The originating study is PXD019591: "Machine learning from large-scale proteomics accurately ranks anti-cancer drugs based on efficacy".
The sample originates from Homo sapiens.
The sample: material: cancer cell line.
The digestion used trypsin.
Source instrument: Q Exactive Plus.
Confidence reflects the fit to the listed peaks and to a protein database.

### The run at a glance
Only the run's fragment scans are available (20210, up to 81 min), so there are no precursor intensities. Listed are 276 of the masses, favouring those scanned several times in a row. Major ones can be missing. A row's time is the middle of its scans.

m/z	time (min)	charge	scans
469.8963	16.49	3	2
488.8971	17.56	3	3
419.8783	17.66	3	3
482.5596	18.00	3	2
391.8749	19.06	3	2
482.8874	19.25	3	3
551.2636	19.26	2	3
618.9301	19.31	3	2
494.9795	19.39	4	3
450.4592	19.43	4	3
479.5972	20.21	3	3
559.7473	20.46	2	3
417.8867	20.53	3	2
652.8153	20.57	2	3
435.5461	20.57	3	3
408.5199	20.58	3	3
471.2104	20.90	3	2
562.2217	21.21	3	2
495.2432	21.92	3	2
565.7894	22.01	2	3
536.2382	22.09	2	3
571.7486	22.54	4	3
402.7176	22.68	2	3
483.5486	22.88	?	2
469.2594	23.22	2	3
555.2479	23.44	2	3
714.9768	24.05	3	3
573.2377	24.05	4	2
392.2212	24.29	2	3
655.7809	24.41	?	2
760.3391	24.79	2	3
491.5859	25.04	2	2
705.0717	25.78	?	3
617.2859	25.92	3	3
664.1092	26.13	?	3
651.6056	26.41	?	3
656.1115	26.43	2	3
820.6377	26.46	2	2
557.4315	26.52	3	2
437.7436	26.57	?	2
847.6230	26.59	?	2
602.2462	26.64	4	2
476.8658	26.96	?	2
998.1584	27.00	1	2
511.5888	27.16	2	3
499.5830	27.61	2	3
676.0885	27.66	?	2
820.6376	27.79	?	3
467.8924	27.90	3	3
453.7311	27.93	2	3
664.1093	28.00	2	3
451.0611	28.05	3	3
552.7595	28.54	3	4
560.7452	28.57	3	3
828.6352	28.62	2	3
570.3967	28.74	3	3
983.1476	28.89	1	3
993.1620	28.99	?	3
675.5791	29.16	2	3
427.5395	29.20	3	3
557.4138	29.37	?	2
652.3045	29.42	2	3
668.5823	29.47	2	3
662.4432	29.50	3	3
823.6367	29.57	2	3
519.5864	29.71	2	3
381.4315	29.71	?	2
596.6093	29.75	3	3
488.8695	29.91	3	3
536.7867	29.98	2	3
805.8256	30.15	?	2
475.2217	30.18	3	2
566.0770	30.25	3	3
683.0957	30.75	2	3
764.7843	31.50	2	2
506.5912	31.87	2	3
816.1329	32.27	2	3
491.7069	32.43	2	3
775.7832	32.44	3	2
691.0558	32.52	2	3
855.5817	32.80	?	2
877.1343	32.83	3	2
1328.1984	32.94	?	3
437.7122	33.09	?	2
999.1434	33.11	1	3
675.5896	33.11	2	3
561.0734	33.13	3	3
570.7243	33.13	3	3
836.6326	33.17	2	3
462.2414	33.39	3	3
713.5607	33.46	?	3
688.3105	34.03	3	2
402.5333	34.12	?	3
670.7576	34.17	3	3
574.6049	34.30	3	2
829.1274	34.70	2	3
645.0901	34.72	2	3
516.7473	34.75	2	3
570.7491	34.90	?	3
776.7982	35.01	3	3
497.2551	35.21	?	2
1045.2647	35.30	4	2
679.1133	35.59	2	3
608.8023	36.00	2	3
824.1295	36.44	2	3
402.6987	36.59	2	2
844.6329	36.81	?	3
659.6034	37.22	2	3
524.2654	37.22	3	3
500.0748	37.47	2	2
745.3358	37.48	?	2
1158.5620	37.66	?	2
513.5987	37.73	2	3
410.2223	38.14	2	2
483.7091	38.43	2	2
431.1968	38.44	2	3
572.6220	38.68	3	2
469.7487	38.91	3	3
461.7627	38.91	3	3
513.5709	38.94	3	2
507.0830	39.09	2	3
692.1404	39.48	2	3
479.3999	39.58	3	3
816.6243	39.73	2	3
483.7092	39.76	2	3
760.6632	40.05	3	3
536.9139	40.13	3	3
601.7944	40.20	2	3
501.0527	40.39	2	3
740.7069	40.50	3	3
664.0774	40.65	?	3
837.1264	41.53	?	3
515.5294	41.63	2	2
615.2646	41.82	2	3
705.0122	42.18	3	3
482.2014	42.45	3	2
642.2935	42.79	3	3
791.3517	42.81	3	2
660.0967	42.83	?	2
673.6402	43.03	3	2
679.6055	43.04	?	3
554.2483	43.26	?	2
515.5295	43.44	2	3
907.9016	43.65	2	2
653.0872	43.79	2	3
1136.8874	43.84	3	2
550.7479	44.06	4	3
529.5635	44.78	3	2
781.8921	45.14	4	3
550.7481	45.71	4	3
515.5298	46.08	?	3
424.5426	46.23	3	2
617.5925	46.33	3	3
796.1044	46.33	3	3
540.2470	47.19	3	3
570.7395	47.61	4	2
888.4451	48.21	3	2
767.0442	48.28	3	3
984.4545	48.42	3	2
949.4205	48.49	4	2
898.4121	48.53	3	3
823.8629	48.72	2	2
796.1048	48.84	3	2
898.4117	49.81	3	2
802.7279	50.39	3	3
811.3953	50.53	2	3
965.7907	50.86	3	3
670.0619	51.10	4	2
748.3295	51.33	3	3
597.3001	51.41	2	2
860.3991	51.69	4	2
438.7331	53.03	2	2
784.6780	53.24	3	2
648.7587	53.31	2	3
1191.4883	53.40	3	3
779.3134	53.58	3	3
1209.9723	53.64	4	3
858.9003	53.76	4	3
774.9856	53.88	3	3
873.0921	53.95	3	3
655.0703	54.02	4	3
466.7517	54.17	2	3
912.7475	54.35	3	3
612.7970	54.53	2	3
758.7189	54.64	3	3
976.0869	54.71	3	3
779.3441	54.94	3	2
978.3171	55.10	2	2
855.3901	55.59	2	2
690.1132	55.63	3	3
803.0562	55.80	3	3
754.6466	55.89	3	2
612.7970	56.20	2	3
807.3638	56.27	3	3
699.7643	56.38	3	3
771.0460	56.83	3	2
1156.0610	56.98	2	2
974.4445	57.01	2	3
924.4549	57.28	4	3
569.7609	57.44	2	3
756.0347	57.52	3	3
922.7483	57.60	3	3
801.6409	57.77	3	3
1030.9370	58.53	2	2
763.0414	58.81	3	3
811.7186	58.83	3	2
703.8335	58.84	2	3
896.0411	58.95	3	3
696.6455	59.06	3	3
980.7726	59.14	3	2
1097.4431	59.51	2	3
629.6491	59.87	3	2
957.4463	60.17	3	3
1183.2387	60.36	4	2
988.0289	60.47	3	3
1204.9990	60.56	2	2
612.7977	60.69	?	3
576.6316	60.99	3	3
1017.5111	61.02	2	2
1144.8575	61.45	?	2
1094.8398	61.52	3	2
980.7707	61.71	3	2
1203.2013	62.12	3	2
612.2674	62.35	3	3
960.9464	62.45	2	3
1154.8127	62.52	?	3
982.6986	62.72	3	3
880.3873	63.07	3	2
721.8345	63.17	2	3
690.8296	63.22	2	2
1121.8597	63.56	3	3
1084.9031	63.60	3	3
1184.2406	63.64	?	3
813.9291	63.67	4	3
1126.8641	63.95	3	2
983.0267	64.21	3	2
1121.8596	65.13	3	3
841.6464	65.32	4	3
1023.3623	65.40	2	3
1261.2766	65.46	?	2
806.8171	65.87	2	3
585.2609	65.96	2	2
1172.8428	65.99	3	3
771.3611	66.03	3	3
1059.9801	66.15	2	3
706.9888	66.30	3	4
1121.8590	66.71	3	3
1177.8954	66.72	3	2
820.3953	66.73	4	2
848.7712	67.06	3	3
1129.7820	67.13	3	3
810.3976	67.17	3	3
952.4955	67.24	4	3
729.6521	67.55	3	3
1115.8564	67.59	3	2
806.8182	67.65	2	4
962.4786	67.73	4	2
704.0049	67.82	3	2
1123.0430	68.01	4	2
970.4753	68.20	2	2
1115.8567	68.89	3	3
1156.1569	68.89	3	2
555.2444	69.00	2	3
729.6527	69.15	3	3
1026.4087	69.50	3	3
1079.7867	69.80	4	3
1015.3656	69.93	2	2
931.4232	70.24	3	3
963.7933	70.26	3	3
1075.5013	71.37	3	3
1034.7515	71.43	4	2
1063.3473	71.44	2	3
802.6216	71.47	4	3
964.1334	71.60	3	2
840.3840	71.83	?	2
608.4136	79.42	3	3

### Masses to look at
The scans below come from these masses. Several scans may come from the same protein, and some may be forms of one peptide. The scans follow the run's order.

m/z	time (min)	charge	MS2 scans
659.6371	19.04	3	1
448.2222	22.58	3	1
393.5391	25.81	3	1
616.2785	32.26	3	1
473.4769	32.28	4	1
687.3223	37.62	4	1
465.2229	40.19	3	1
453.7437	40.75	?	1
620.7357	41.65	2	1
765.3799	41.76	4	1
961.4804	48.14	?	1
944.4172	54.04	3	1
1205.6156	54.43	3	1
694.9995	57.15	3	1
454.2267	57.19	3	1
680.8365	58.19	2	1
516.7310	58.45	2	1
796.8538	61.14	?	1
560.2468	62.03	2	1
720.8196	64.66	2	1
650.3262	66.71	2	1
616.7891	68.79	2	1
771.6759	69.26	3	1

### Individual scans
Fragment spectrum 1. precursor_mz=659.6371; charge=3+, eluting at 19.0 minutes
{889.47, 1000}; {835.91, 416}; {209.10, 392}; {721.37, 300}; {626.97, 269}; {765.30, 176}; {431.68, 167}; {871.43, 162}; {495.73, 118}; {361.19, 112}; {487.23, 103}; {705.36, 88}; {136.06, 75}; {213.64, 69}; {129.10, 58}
Call: HASSSPES[+79.9663]PKPAPAPGSHR (confidence 65%) or HASSS[+79.9663]PESPKPAPAPGSHR (confidence 15%) or HASS[+79.9663]SPESPKPAPAPGSHR (confidence 5%)
From: Serine/arginine repetitive matrix protein 2 (SRRM2, Q9UQ35)
Identified fragments (best match): 209.10 = b(2), 361.19 = y(7)²⁺, 431.68 = b(9)-H3PO4²⁺, 495.73 = b(10)-H3PO4²⁺, 626.97 = p-H3PO4³⁺, 705.36 = y(14)-H3PO4²⁺, 721.37 = y(7), 765.30 = b(8)-H3PO4, 835.91 = y(17)-H3PO4²⁺, 871.43 = y(18)-H3PO4²⁺, 889.47 = y(9)

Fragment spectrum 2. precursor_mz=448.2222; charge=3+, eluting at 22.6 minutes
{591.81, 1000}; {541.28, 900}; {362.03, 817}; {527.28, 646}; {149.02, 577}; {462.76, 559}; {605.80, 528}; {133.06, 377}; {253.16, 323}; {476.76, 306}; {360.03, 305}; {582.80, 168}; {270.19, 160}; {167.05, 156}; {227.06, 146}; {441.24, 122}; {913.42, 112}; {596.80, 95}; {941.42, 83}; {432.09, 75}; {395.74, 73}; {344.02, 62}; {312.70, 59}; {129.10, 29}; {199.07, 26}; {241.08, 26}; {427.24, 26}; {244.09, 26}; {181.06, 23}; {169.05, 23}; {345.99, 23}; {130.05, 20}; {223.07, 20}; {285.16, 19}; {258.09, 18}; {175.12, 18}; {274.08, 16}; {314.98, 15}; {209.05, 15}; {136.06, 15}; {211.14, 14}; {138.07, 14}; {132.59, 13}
Call: LRPTRPC[+57.0215]AEEN (confidence 99%)
From: Leucine zipper protein 1 (LUZP1, Q86V48)
Identified fragments: 133.06 = y(1), 175.12 = b(3)-H2O²⁺, 244.09 = y(2)-H2O, 253.16 = b(2)-NH3, 270.19 = b(2), 312.70 = b(5)²⁺, 441.24 = b(7)²⁺, 476.76 = b(8)²⁺, 541.28 = b(9)²⁺, 596.80 = b(10)-H2O²⁺, 605.80 = b(10)²⁺

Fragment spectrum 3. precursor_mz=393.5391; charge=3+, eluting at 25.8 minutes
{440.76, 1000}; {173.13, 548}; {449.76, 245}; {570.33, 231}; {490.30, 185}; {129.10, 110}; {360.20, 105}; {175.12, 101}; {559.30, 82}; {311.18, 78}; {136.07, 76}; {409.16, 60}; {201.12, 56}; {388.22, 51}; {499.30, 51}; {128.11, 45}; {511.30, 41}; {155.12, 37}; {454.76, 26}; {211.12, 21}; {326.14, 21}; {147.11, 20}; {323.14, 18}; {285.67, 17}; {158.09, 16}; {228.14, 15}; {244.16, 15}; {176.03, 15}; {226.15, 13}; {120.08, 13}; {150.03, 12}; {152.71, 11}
Call: TVART[+79.9663]PLGQR (confidence 90%) or T[+79.9663]VARTPLGQR (confidence 5%)
From: Serine/arginine repetitive matrix protein 2 (SRRM2, Q9UQ35)
Identified fragments (best match): 158.09 = y(1)-NH3, 173.13 = a(2), 175.12 = y(1), 201.12 = b(2), 228.14 = internal AR, 244.16 = a(3), 285.67 = y(5)²⁺, 360.20 = y(3), 409.16 = internal ART[+79.9663], 440.76 = y(8)-H3PO4²⁺, 490.30 = y(9)-H3PO4²⁺, 511.30 = b(5)-H3PO4, 570.33 = y(5)

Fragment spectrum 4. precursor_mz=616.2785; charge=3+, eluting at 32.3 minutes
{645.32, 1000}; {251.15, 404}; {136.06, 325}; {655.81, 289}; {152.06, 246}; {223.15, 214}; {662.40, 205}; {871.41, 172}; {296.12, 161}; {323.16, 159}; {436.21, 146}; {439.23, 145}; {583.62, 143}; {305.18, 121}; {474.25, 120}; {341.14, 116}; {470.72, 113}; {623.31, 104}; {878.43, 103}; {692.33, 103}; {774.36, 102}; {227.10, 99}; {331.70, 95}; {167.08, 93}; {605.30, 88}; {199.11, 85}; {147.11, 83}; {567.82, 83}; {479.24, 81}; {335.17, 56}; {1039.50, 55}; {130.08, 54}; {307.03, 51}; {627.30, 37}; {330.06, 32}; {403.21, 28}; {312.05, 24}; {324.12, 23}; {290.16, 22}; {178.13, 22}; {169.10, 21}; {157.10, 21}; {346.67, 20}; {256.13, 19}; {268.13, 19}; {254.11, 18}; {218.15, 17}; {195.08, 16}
Call: HLSTPSSVS[+79.9663]PEPQDSAK (confidence 90%) or HLSTPSS[+79.9663]VSPEPQDSAK (confidence 5%)
From: Isoform 2 of Rho guanine nucleotide exchange factor 12 (ARHGEF12, Q9NZN5-2) (or a close relative)
Identified fragments (best match): 130.08 = y(1)-NH3, 147.11 = y(1), 199.11 = internal TP, 218.15 = y(2), 223.15 = a(2), 227.10 = internal PE, 251.15 = b(2), 305.18 = y(3), 323.16 = y(6)²⁺, 341.14 = internal PQD, 346.67 = b(7)-H2O²⁺, 436.21 = y(8)²⁺, 439.23 = b(4), 470.72 = y(9)-H3PO4²⁺, 583.62 = p-H3PO4³⁺, 605.30 = b(6)-H2O, 623.31 = b(6), 627.30 = y(6)-H2O, 645.32 = y(6), 655.81 = y(13)-H3PO4²⁺, 692.33 = b(7)-H2O, 774.36 = y(7), 871.41 = y(8), 878.43 = b(9)-H3PO4, 1039.50 = y(10)-H3PO4

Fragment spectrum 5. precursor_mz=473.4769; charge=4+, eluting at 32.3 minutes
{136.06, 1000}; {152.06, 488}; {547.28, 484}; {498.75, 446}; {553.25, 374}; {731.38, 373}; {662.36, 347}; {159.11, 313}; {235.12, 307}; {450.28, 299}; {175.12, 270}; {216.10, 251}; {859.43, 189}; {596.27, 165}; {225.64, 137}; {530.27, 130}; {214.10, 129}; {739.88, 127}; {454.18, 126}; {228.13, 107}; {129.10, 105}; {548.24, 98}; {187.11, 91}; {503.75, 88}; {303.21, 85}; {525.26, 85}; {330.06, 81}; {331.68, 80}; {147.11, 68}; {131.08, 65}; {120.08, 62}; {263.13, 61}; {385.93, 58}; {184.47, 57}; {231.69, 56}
Call: VSQSALNPHQS[+79.9663]PDFKR (confidence 99%)
From: Mitogen-activated protein kinase kinase kinase 20 (MAP3K20, Q9NYL2)
Identified fragments: 120.08 = immonium F, 159.11 = a(2), 175.12 = y(1), 187.11 = b(2), 216.10 = internal SQ, 225.64 = y(3)²⁺, 228.13 = internal LN, 235.12 = internal PH, 303.21 = y(2), 331.68 = y(5)²⁺, 450.28 = y(3), 498.75 = y(8)-H3PO4²⁺, 547.28 = y(9)-H3PO4²⁺, 596.27 = y(9)²⁺, 662.36 = y(5), 731.38 = y(6)-H3PO4, 739.88 = y(13)-H3PO4²⁺, 859.43 = y(7)-H3PO4

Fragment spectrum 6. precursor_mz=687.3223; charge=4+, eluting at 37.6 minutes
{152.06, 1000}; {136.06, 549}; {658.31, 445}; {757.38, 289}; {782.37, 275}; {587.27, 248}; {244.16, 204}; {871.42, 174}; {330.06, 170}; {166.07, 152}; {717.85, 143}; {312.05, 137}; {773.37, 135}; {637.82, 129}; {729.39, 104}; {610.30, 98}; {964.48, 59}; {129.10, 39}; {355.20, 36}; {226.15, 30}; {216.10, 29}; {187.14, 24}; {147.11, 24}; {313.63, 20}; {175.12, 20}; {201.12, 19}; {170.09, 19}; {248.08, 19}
Call: RLDSDAVNTIESQSVS[+79.9663]PDHNKEPK (confidence 65%) or RLDSDAVNTIESQS[+79.9663]VSPDHNKEPK (confidence 20%)
From: tRNA dimethylallyltransferase (TRIT1, Q9H3H1)
Identified fragments (best match): 129.10 = y(1)-H2O, 147.11 = y(1), 216.10 = internal NT, 226.15 = y(2)-H2O, 244.16 = y(2), 355.20 = y(3)-H2O, 587.27 = b(5), 610.30 = y(11)-H3PO4²⁺, 658.31 = b(6), 717.85 = y(13)-H3PO4²⁺, 729.39 = a(7), 757.38 = b(7), 782.37 = y(14)-H3PO4²⁺, 871.42 = b(8), 964.48 = y(8)

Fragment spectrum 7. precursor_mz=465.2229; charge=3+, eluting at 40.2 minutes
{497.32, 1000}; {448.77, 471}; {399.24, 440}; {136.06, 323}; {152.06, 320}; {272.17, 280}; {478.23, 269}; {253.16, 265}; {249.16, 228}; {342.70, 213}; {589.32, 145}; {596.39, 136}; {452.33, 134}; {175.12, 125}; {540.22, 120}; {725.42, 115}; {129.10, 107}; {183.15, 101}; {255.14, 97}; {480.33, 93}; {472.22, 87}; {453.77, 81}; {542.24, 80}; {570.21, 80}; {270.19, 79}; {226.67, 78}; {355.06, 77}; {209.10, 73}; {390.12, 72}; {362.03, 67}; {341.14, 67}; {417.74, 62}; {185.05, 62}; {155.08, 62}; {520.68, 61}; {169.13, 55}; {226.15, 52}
Call: M[+15.9949]GSS[+79.9663]PLEVPKPR (confidence 70%) or M[+15.9949]GS[+79.9663]SPLEVPKPR (confidence 15%)
From: Phosphatidylinositol-3,5-bisphosphate 3-phosphatase MTMR14 (MTMR14, Q8NCE2)
Identified fragments (best match): 175.12 = y(1), 249.16 = y(4)²⁺, 255.14 = y(2)-NH3, 272.17 = y(2), 497.32 = y(4), 596.39 = y(5), 725.42 = y(6)

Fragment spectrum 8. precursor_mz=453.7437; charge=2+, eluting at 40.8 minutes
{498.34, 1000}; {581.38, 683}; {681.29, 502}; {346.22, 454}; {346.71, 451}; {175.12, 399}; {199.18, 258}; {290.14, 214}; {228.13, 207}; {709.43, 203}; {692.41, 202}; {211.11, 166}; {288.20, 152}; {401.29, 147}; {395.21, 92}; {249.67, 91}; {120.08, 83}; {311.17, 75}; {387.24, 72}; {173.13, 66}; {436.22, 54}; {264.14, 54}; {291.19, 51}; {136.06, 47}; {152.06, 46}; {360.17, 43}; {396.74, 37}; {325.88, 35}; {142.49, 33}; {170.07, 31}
Call: VQT[+79.9663]PLLR (confidence 99%)
From: Septin-9 (SEPTIN9, Q9UHD8)
Identified fragments: 175.12 = y(1), 211.11 = b(2)-NH3, 228.13 = b(2), 249.67 = y(4)²⁺, 288.20 = y(2), 291.19 = y(5)-H3PO4²⁺, 311.17 = b(3)-H3PO4, 395.21 = y(6)-H2O²⁺, 401.29 = y(3), 498.34 = y(4), 581.38 = y(5)-H3PO4, 709.43 = y(6)-H3PO4

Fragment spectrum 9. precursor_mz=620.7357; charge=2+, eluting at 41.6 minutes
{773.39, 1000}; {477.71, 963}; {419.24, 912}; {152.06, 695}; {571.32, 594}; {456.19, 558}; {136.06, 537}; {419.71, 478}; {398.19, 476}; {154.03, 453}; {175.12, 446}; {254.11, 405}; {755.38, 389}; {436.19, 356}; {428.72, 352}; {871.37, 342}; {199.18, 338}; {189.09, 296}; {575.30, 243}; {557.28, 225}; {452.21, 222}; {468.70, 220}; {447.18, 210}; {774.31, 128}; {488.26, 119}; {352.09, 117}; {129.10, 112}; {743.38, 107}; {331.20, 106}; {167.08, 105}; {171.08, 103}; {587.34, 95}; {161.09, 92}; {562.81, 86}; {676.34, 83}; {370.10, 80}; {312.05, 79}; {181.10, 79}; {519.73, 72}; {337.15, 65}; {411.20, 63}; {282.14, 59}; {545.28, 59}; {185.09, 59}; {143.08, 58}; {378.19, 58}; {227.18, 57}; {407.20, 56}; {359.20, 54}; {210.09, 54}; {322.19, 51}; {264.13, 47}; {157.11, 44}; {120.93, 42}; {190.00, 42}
Call: STT[+79.9663]PTSS[+79.9663]PFR (confidence 90%) or STT[+79.9663]PTS[+79.9663]SPFR (confidence 5%)
From: Protein PRRC2C (PRRC2C, Q9Y520)
Identified fragments (best match): 157.11 = y(1)-H2O, 161.09 = a(2), 171.08 = b(2)-H2O, 175.12 = y(1), 189.09 = b(2), 322.19 = y(2), 352.09 = b(3)-H2O, 370.10 = b(3), 419.24 = y(3), 436.19 = y(7)²⁺, 477.71 = y(8)-H3PO4²⁺, 488.26 = y(4)-H3PO4, 575.30 = y(5)-H3PO4, 676.34 = y(6)-H3PO4, 773.39 = y(7)-H3PO4, 774.31 = y(6), 871.37 = y(7)

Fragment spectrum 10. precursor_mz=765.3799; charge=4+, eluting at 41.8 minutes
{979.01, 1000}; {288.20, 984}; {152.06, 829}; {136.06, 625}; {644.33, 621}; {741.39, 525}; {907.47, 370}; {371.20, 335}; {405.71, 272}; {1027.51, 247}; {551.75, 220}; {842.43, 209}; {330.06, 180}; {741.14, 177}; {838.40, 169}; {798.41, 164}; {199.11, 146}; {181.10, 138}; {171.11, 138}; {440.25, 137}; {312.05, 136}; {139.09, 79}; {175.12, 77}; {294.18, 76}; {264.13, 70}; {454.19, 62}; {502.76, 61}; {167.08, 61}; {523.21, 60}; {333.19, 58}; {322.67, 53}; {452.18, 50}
Call: unknown

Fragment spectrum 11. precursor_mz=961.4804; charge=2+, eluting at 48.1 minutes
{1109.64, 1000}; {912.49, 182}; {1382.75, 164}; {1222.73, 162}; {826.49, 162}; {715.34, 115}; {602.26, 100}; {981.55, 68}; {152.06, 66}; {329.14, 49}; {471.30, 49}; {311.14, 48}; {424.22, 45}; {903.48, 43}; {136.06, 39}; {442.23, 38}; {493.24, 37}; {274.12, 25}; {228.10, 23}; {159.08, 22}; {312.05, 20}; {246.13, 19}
Call: SAS[+79.9663]TLC[+57.0215]LPSVGAARPQVK (confidence 70%) or SAST[+79.9663]LC[+57.0215]LPSVGAARPQVK (confidence 10%) or S[+79.9663]ASTLC[+57.0215]LPSVGAARPQVK (confidence 10%)
From: Rhophilin-2 (RHPN2, Q8IUC4) (or a close relative)
Identified fragments (best match): 159.08 = b(2), 228.10 = b(3)-H3PO4, 246.13 = internal LC[+57.0215]-CO, 274.12 = internal LC[+57.0215], 329.14 = b(4)-H3PO4, 442.23 = b(5)-H3PO4, 471.30 = y(4), 602.26 = b(6)-H3PO4, 715.34 = b(7)-H3PO4, 826.49 = y(8), 912.49 = p-H3PO4²⁺, 1109.64 = y(11), 1222.73 = y(12), 1382.75 = y(13)

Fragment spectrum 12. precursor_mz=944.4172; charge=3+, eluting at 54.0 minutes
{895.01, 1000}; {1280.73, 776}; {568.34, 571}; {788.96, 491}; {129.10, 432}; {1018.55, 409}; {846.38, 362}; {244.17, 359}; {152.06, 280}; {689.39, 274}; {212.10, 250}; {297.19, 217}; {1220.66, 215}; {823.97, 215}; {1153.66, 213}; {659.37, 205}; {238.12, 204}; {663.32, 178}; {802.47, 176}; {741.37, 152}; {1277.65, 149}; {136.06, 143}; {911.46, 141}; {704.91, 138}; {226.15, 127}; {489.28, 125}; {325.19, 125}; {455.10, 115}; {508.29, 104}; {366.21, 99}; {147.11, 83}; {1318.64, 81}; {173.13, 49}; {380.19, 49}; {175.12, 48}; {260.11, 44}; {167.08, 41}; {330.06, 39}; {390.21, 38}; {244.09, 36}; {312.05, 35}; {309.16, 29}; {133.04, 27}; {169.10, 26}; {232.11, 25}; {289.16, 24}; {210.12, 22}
Call: S[+79.9663]LDNKGDTDGEDQVC[+57.0215]VSEISIVTNR (confidence 75%) or SLDNKGDT[+79.9663]DGEDQVC[+57.0215]VSEISIVTNR (confidence 10%)
From: Aftiphilin (AFTPH, Q6ULP2)
Identified fragments (best match): 133.04 = immonium C(cam), 175.12 = y(1), 289.16 = y(2), 390.21 = y(3), 489.28 = y(4), 689.39 = y(6), 802.47 = y(7), 1018.55 = y(9), 1277.65 = y(11)

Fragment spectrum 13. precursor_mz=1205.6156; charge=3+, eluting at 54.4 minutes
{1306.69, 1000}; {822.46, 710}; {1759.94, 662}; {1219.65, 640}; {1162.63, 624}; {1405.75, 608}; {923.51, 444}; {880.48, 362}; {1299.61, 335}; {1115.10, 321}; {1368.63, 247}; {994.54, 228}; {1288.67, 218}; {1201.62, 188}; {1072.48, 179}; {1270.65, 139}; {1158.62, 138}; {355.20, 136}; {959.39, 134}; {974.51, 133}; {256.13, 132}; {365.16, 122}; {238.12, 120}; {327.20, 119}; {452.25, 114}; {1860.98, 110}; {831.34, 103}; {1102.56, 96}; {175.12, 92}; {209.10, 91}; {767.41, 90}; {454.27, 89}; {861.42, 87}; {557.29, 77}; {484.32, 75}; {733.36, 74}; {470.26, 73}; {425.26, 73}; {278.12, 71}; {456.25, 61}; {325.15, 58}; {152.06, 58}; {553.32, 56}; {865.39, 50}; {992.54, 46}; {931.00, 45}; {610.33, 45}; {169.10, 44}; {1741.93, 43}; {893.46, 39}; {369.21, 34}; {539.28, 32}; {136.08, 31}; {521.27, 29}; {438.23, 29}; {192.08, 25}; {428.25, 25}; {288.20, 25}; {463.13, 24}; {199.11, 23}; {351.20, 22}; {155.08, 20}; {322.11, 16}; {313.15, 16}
Call: AHSS[+79.9663]PASLQLGAVSPGTLTPTGVVSGPAATPTAQHLR (confidence 65%) or AHS[+79.9663]SPASLQLGAVSPGTLTPTGVVSGPAATPTAQHLR (confidence 30%)
From: Transcriptional coactivator YAP1 (YAP1, P46937)
Identified fragments (best match): 155.08 = internal PG, 169.10 = internal PA, 175.12 = y(1), 199.11 = internal TP, 209.10 = b(2), 238.12 = internal PAS-H2O, 256.13 = internal PAS, 278.12 = b(3)-H2O, 288.20 = y(2), 313.15 = internal SGPA, 355.20 = internal AVSP, 365.16 = b(4)-H3PO4, 369.21 = internal PASL, 425.26 = y(3), 438.23 = internal PAATP, 454.27 = internal PTGVV, 463.13 = b(4), 470.26 = internal PGTLT, 539.28 = internal PAATPT, 553.32 = y(4), 610.33 = y(12)²⁺, 733.36 = b(8)-H3PO4, 822.46 = y(7), 831.34 = b(8), 861.42 = b(9)-H3PO4, 880.48 = y(18)²⁺, 923.51 = y(8), 931.00 = y(19)²⁺, 959.39 = b(9), 994.54 = y(9), 1072.48 = b(10), 1102.56 = b(12)-H3PO4, 1115.10 = y(23)²⁺, 1158.62 = y(24)²⁺, 1162.63 = y(11), 1219.65 = y(12), 1288.67 = b(14)-H3PO4, 1299.61 = b(13), 1306.69 = y(13), 1368.63 = b(14)-H2O, 1405.75 = y(14), 1741.93 = y(18)-H2O, 1759.94 = y(18), 1860.98 = y(19)

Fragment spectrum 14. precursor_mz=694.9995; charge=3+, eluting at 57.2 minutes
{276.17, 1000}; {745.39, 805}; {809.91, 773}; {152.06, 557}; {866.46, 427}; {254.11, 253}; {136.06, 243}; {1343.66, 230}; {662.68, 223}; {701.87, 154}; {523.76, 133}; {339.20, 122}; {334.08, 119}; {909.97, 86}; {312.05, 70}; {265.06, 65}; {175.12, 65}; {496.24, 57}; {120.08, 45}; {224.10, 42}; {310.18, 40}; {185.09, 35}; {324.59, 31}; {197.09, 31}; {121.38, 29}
Call: S[+79.9663]PSLESLSRPPSLGFGDTR (confidence 90%)
From: Cytospin-B (SPECC1, Q5M775)
Identified fragments: 120.08 = immonium F, 175.12 = y(1), 185.09 = internal PS, 254.11 = b(3)-H3PO4, 265.06 = b(2), 276.17 = y(2), 334.08 = b(3)-H2O, 496.24 = b(5)-H3PO4, 523.76 = y(10)²⁺, 701.87 = y(13)²⁺, 745.39 = y(14)²⁺, 809.91 = y(15)²⁺, 866.46 = y(16)²⁺, 909.97 = y(17)²⁺

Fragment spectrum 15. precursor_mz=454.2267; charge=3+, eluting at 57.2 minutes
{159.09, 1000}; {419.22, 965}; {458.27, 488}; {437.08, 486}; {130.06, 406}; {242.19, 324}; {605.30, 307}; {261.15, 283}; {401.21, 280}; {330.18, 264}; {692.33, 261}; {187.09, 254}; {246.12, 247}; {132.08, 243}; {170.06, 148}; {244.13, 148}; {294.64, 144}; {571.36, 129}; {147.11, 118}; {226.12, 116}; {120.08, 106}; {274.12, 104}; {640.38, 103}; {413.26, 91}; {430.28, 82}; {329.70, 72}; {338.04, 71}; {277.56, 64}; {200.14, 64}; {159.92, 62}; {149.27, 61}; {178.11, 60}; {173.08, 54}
Call: KLS[+79.9663]FLSWGTNK (confidence 99%)
From: Rhophilin-2 (RHPN2, Q8IUC4) (or a close relative)
Identified fragments: 120.08 = immonium F, 147.11 = y(1), 159.09 = immonium W, 242.19 = b(2), 244.13 = y(2)-NH3, 246.12 = internal SW-CO, 261.15 = y(2), 274.12 = internal SW, 294.64 = y(5)-NH3²⁺, 329.70 = b(6)-H3PO4²⁺, 401.21 = y(4)-H2O, 419.22 = y(4), 458.27 = b(4)-H3PO4, 571.36 = b(5)-H3PO4, 605.30 = y(5), 692.33 = y(6)

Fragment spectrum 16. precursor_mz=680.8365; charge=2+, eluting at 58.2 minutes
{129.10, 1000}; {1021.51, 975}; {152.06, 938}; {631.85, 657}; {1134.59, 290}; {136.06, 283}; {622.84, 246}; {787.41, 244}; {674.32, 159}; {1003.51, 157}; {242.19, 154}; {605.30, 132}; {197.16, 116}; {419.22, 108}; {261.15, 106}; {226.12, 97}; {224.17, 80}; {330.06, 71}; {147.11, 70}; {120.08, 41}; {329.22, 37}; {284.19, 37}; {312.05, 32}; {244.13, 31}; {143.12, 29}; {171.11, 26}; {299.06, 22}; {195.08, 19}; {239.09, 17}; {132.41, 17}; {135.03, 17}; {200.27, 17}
The same neutral mass as scan 15, at another charge. A modification may sit on another residue here, which would move the fragments between the two sites. Recurring here: scan 15's b(2), y(1), y(2), y(4) and y(5).
Call: KLSFLS[+79.9663]WGTNK (confidence 99%)
From: Rhophilin-2 (RHPN2, Q8IUC4) (or a close relative)
Identified fragments: 120.08 = immonium F, 129.10 = y(1)-H2O, 147.11 = y(1), 224.17 = b(2)-H2O, 242.19 = b(2), 244.13 = y(2)-NH3, 261.15 = y(2), 329.22 = b(3), 419.22 = y(4), 605.30 = y(5), 631.85 = p-H3PO4²⁺, 674.32 = y(6)-H3PO4, 787.41 = y(7)-H3PO4, 1021.51 = y(9)-H3PO4, 1134.59 = y(10)-H3PO4

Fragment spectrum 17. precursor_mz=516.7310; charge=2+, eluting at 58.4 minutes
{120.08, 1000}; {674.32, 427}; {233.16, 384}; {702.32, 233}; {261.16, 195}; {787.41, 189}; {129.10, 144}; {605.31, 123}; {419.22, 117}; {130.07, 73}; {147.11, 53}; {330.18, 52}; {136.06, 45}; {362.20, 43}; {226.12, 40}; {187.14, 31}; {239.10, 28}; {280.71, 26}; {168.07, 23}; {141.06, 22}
Compared with scan 15, this peptide measures about 328.21 Da lighter. Recurring here: scan 15's y(1), y(4) and y(5).
Call: FLS[+79.9663]WGTNK (confidence 99%)
From: Rhophilin-2 (RHPN2, Q8IUC4) (or a close relative)
Identified fragments: 120.08 = immonium F, 129.10 = y(1)-H2O, 147.11 = y(1), 233.16 = a(2), 261.16 = b(2), 330.18 = b(3)-H3PO4, 362.20 = y(3), 419.22 = y(4), 605.31 = y(5), 674.32 = b(6)-H3PO4, 787.41 = y(7)-H3PO4

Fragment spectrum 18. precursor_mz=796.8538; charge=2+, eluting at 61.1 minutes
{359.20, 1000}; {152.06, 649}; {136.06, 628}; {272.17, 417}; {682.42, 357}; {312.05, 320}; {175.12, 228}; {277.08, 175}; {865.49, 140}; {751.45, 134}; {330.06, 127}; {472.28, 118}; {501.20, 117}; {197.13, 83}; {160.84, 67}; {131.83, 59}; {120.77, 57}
Call: [-17.0265]-QLEM[+15.9949]ENS[+79.9663]PLLSPR (confidence 99%)
From: Band 4.1-like protein 5 (EPB41L5, Q9HCM4)
Identified fragments: 175.12 = y(1), 197.13 = a(2), 272.17 = y(2), 277.08 = internal EM[+15.9949], 359.20 = y(3), 472.28 = y(4), 501.20 = b(4), 682.42 = y(6), 751.45 = y(7)-H3PO4, 865.49 = y(8)-H3PO4

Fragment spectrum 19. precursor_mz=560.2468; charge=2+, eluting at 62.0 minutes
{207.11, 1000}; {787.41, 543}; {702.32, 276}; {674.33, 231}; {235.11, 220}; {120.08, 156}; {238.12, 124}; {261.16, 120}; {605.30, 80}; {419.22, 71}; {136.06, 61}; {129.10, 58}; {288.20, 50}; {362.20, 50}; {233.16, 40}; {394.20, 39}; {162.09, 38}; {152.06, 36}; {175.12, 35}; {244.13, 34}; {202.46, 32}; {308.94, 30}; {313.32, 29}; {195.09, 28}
Against scan 17, this peptide measures about 87.03 Da heavier. The peaks in common include that scan's y(3), y(4) and y(5).
Call: SFLS[+79.9663]WGTNK (confidence 99%)
From: Rhophilin-2 (RHPN2, Q8IUC4) (or a close relative)
Identified fragments: 120.08 = immonium F, 129.10 = y(1)-H2O, 207.11 = a(2), 235.11 = b(2), 244.13 = y(2)-NH3, 261.16 = y(2), 362.20 = y(3), 394.20 = y(7)-H3PO4²⁺, 419.22 = y(4), 605.30 = y(5), 674.33 = y(6)-H3PO4, 787.41 = y(7)-H3PO4

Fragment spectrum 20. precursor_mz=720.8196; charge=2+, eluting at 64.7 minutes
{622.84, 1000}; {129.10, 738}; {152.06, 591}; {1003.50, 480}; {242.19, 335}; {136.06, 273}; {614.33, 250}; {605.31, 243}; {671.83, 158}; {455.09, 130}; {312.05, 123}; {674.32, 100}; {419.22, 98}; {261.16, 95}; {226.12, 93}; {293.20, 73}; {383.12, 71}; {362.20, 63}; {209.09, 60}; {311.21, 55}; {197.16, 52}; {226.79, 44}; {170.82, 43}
Compared with scan 16, the neutral mass is about 79.97 Da heavier. Recurring here: that scan's b(2), y(2), y(4) and y(5).
Call: KLS[+79.9663]FLS[+79.9663]WGTNK (confidence 99%)
From: Rhophilin-2 (RHPN2, Q8IUC4) (or a close relative)
Identified fragments: 129.10 = y(1)-H2O, 242.19 = b(2), 261.16 = y(2), 311.21 = b(3)-H3PO4, 362.20 = y(3), 419.22 = y(4), 605.31 = y(5), 671.83 = p-H3PO4²⁺, 674.32 = y(6)-H3PO4

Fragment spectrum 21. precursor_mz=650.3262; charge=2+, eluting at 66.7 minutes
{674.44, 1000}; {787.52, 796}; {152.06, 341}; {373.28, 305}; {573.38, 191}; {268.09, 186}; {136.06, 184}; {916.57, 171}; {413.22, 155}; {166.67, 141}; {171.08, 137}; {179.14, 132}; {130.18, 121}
Call: DS[+79.9663]TEITSILLK (confidence 80%) or DST[+79.9663]EITSILLK (confidence 10%)
From: E3 ubiquitin-protein ligase HACE1 (HACE1, Q8IYU2)
Identified fragments (best match): 373.28 = y(3), 674.44 = y(6), 787.52 = y(7), 916.57 = y(8)

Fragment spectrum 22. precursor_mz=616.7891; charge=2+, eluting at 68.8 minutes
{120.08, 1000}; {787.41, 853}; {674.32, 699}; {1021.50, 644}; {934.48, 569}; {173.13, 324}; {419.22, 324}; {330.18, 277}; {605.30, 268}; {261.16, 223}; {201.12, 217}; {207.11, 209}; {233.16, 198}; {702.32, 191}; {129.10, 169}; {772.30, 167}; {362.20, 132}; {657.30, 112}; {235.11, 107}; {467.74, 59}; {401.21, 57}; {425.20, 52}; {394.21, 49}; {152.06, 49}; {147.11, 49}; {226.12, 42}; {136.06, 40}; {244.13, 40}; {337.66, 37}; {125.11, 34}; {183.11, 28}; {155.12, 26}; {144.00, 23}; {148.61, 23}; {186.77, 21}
Compared with scan 19, this peptide measures about 113.08 Da heavier. Recurring here: scan 19's y(2), y(3), y(4) and y(5).
Call: LSFLS[+79.9663]WGTNK (confidence 99%)
From: Rhophilin-2 (RHPN2, Q8IUC4) (or a close relative)
Identified fragments: 120.08 = immonium F, 129.10 = y(1)-H2O, 147.11 = y(1), 173.13 = a(2), 183.11 = b(2)-H2O, 201.12 = b(2), 207.11 = internal SF-CO, 235.11 = internal SF, 244.13 = y(2)-NH3, 261.16 = y(2), 330.18 = b(3)-H2O, 337.66 = y(6)-H3PO4²⁺, 362.20 = y(3), 394.21 = y(7)-H3PO4²⁺, 401.21 = y(4)-H2O, 419.22 = y(4), 467.74 = y(8)-H3PO4²⁺, 605.30 = y(5), 674.32 = y(6)-H3PO4, 772.30 = y(6), 787.41 = y(7)-H3PO4, 934.48 = y(8)-H3PO4, 1021.50 = y(9)-H3PO4

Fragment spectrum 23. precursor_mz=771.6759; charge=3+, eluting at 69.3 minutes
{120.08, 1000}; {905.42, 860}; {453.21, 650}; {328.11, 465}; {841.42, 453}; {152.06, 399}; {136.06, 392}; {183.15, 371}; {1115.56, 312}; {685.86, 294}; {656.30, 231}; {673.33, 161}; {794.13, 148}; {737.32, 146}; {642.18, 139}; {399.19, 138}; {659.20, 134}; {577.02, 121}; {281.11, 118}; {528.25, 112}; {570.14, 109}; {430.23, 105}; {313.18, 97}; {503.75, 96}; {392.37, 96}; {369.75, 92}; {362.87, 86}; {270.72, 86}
Call: QSS[+79.9663]FEIPDDVPLPAGWEM[+15.9949]AK (confidence 30%) or QS[+79.9663]SFEIPDDVPLPAGWEM[+15.9949]AK (confidence 30%)
From: Transcriptional coactivator YAP1 (YAP1, P46937), if the peptide is right
Identified fragments (best match): 120.08 = immonium F, 328.11 = internal PDD, 430.23 = y(4)-CH4SO, 453.21 = y(8)²⁺, 642.18 = b(5)-NH3, 659.20 = b(5), 673.33 = y(6)-CH4SO, 737.32 = y(6), 841.42 = y(8)-CH4SO, 905.42 = y(8), 1115.56 = y(10)

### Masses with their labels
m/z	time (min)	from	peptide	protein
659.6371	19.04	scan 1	HASSSPES[+79.9663]PKPAPAPGSHR (site uncertain)	SRRM2
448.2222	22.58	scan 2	LRPTRPC[+57.0215]AEEN	LUZP1
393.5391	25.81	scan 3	TVART[+79.9663]PLGQR (site uncertain)	SRRM2
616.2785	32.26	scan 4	HLSTPSSVS[+79.9663]PEPQDSAK (site uncertain)	ARHGEF12 (or a close relative)
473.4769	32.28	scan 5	VSQSALNPHQS[+79.9663]PDFKR	MAP3K20
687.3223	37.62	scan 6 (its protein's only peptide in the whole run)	RLDSDAVNTIESQSVS[+79.9663]PDHNKEPK (site uncertain)	TRIT1 (rests on one peptide)
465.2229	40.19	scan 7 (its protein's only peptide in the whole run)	M[+15.9949]GSS[+79.9663]PLEVPKPR (site uncertain)	MTMR14 (rests on one peptide)
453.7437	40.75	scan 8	VQT[+79.9663]PLLR	SEPTIN9
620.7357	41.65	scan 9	STT[+79.9663]PTSS[+79.9663]PFR (site uncertain)	PRRC2C
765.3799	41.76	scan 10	no label	-
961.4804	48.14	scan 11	SAS[+79.9663]TLC[+57.0215]LPSVGAARPQVK (site uncertain)	RHPN2 (or a close relative)
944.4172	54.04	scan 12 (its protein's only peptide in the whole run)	S[+79.9663]LDNKGDTDGEDQVC[+57.0215]VSEISIVTNR (site uncertain)	AFTPH (rests on one peptide)
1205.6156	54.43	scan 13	AHSS[+79.9663]PASLQLGAVSPGTLTPTGVVSGPAATPTAQHLR (site uncertain)	YAP1
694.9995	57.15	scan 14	S[+79.9663]PSLESLSRPPSLGFGDTR	SPECC1
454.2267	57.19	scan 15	KLS[+79.9663]FLSWGTNK	RHPN2 (or a close relative)
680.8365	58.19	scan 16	KLSFLS[+79.9663]WGTNK	RHPN2 (or a close relative)
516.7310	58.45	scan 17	FLS[+79.9663]WGTNK	RHPN2 (or a close relative)
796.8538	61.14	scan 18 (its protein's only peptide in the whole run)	[-17.0265]-QLEM[+15.9949]ENS[+79.9663]PLLSPR	EPB41L5 (rests on one peptide)
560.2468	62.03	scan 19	SFLS[+79.9663]WGTNK	RHPN2 (or a close relative)
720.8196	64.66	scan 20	KLS[+79.9663]FLS[+79.9663]WGTNK	RHPN2 (or a close relative)
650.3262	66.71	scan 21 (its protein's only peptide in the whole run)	DS[+79.9663]TEITSILLK (site uncertain)	HACE1 (rests on one peptide)
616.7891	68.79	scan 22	LSFLS[+79.9663]WGTNK	RHPN2 (or a close relative)
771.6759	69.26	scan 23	QSS[+79.9663]FEIPDDVPLPAGWEM[+15.9949]AK (only a guess)	YAP1, if the peptide is right

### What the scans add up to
- Scans 1 and 3: 2 peptides of Serine/arginine repetitive matrix protein 2 (SRRM2, Q9UQ35). These scans cover residues 433-451 and 1527-1536 of its 2752 residues.
- Scans 11, 15, 16, 17, 19, 20 and 22: 5 peptides of Rhophilin-2 (RHPN2, Q8IUC4). These scans cover residues 637-647 and 652-669 of its 686 residues. Each could also come from a close relative.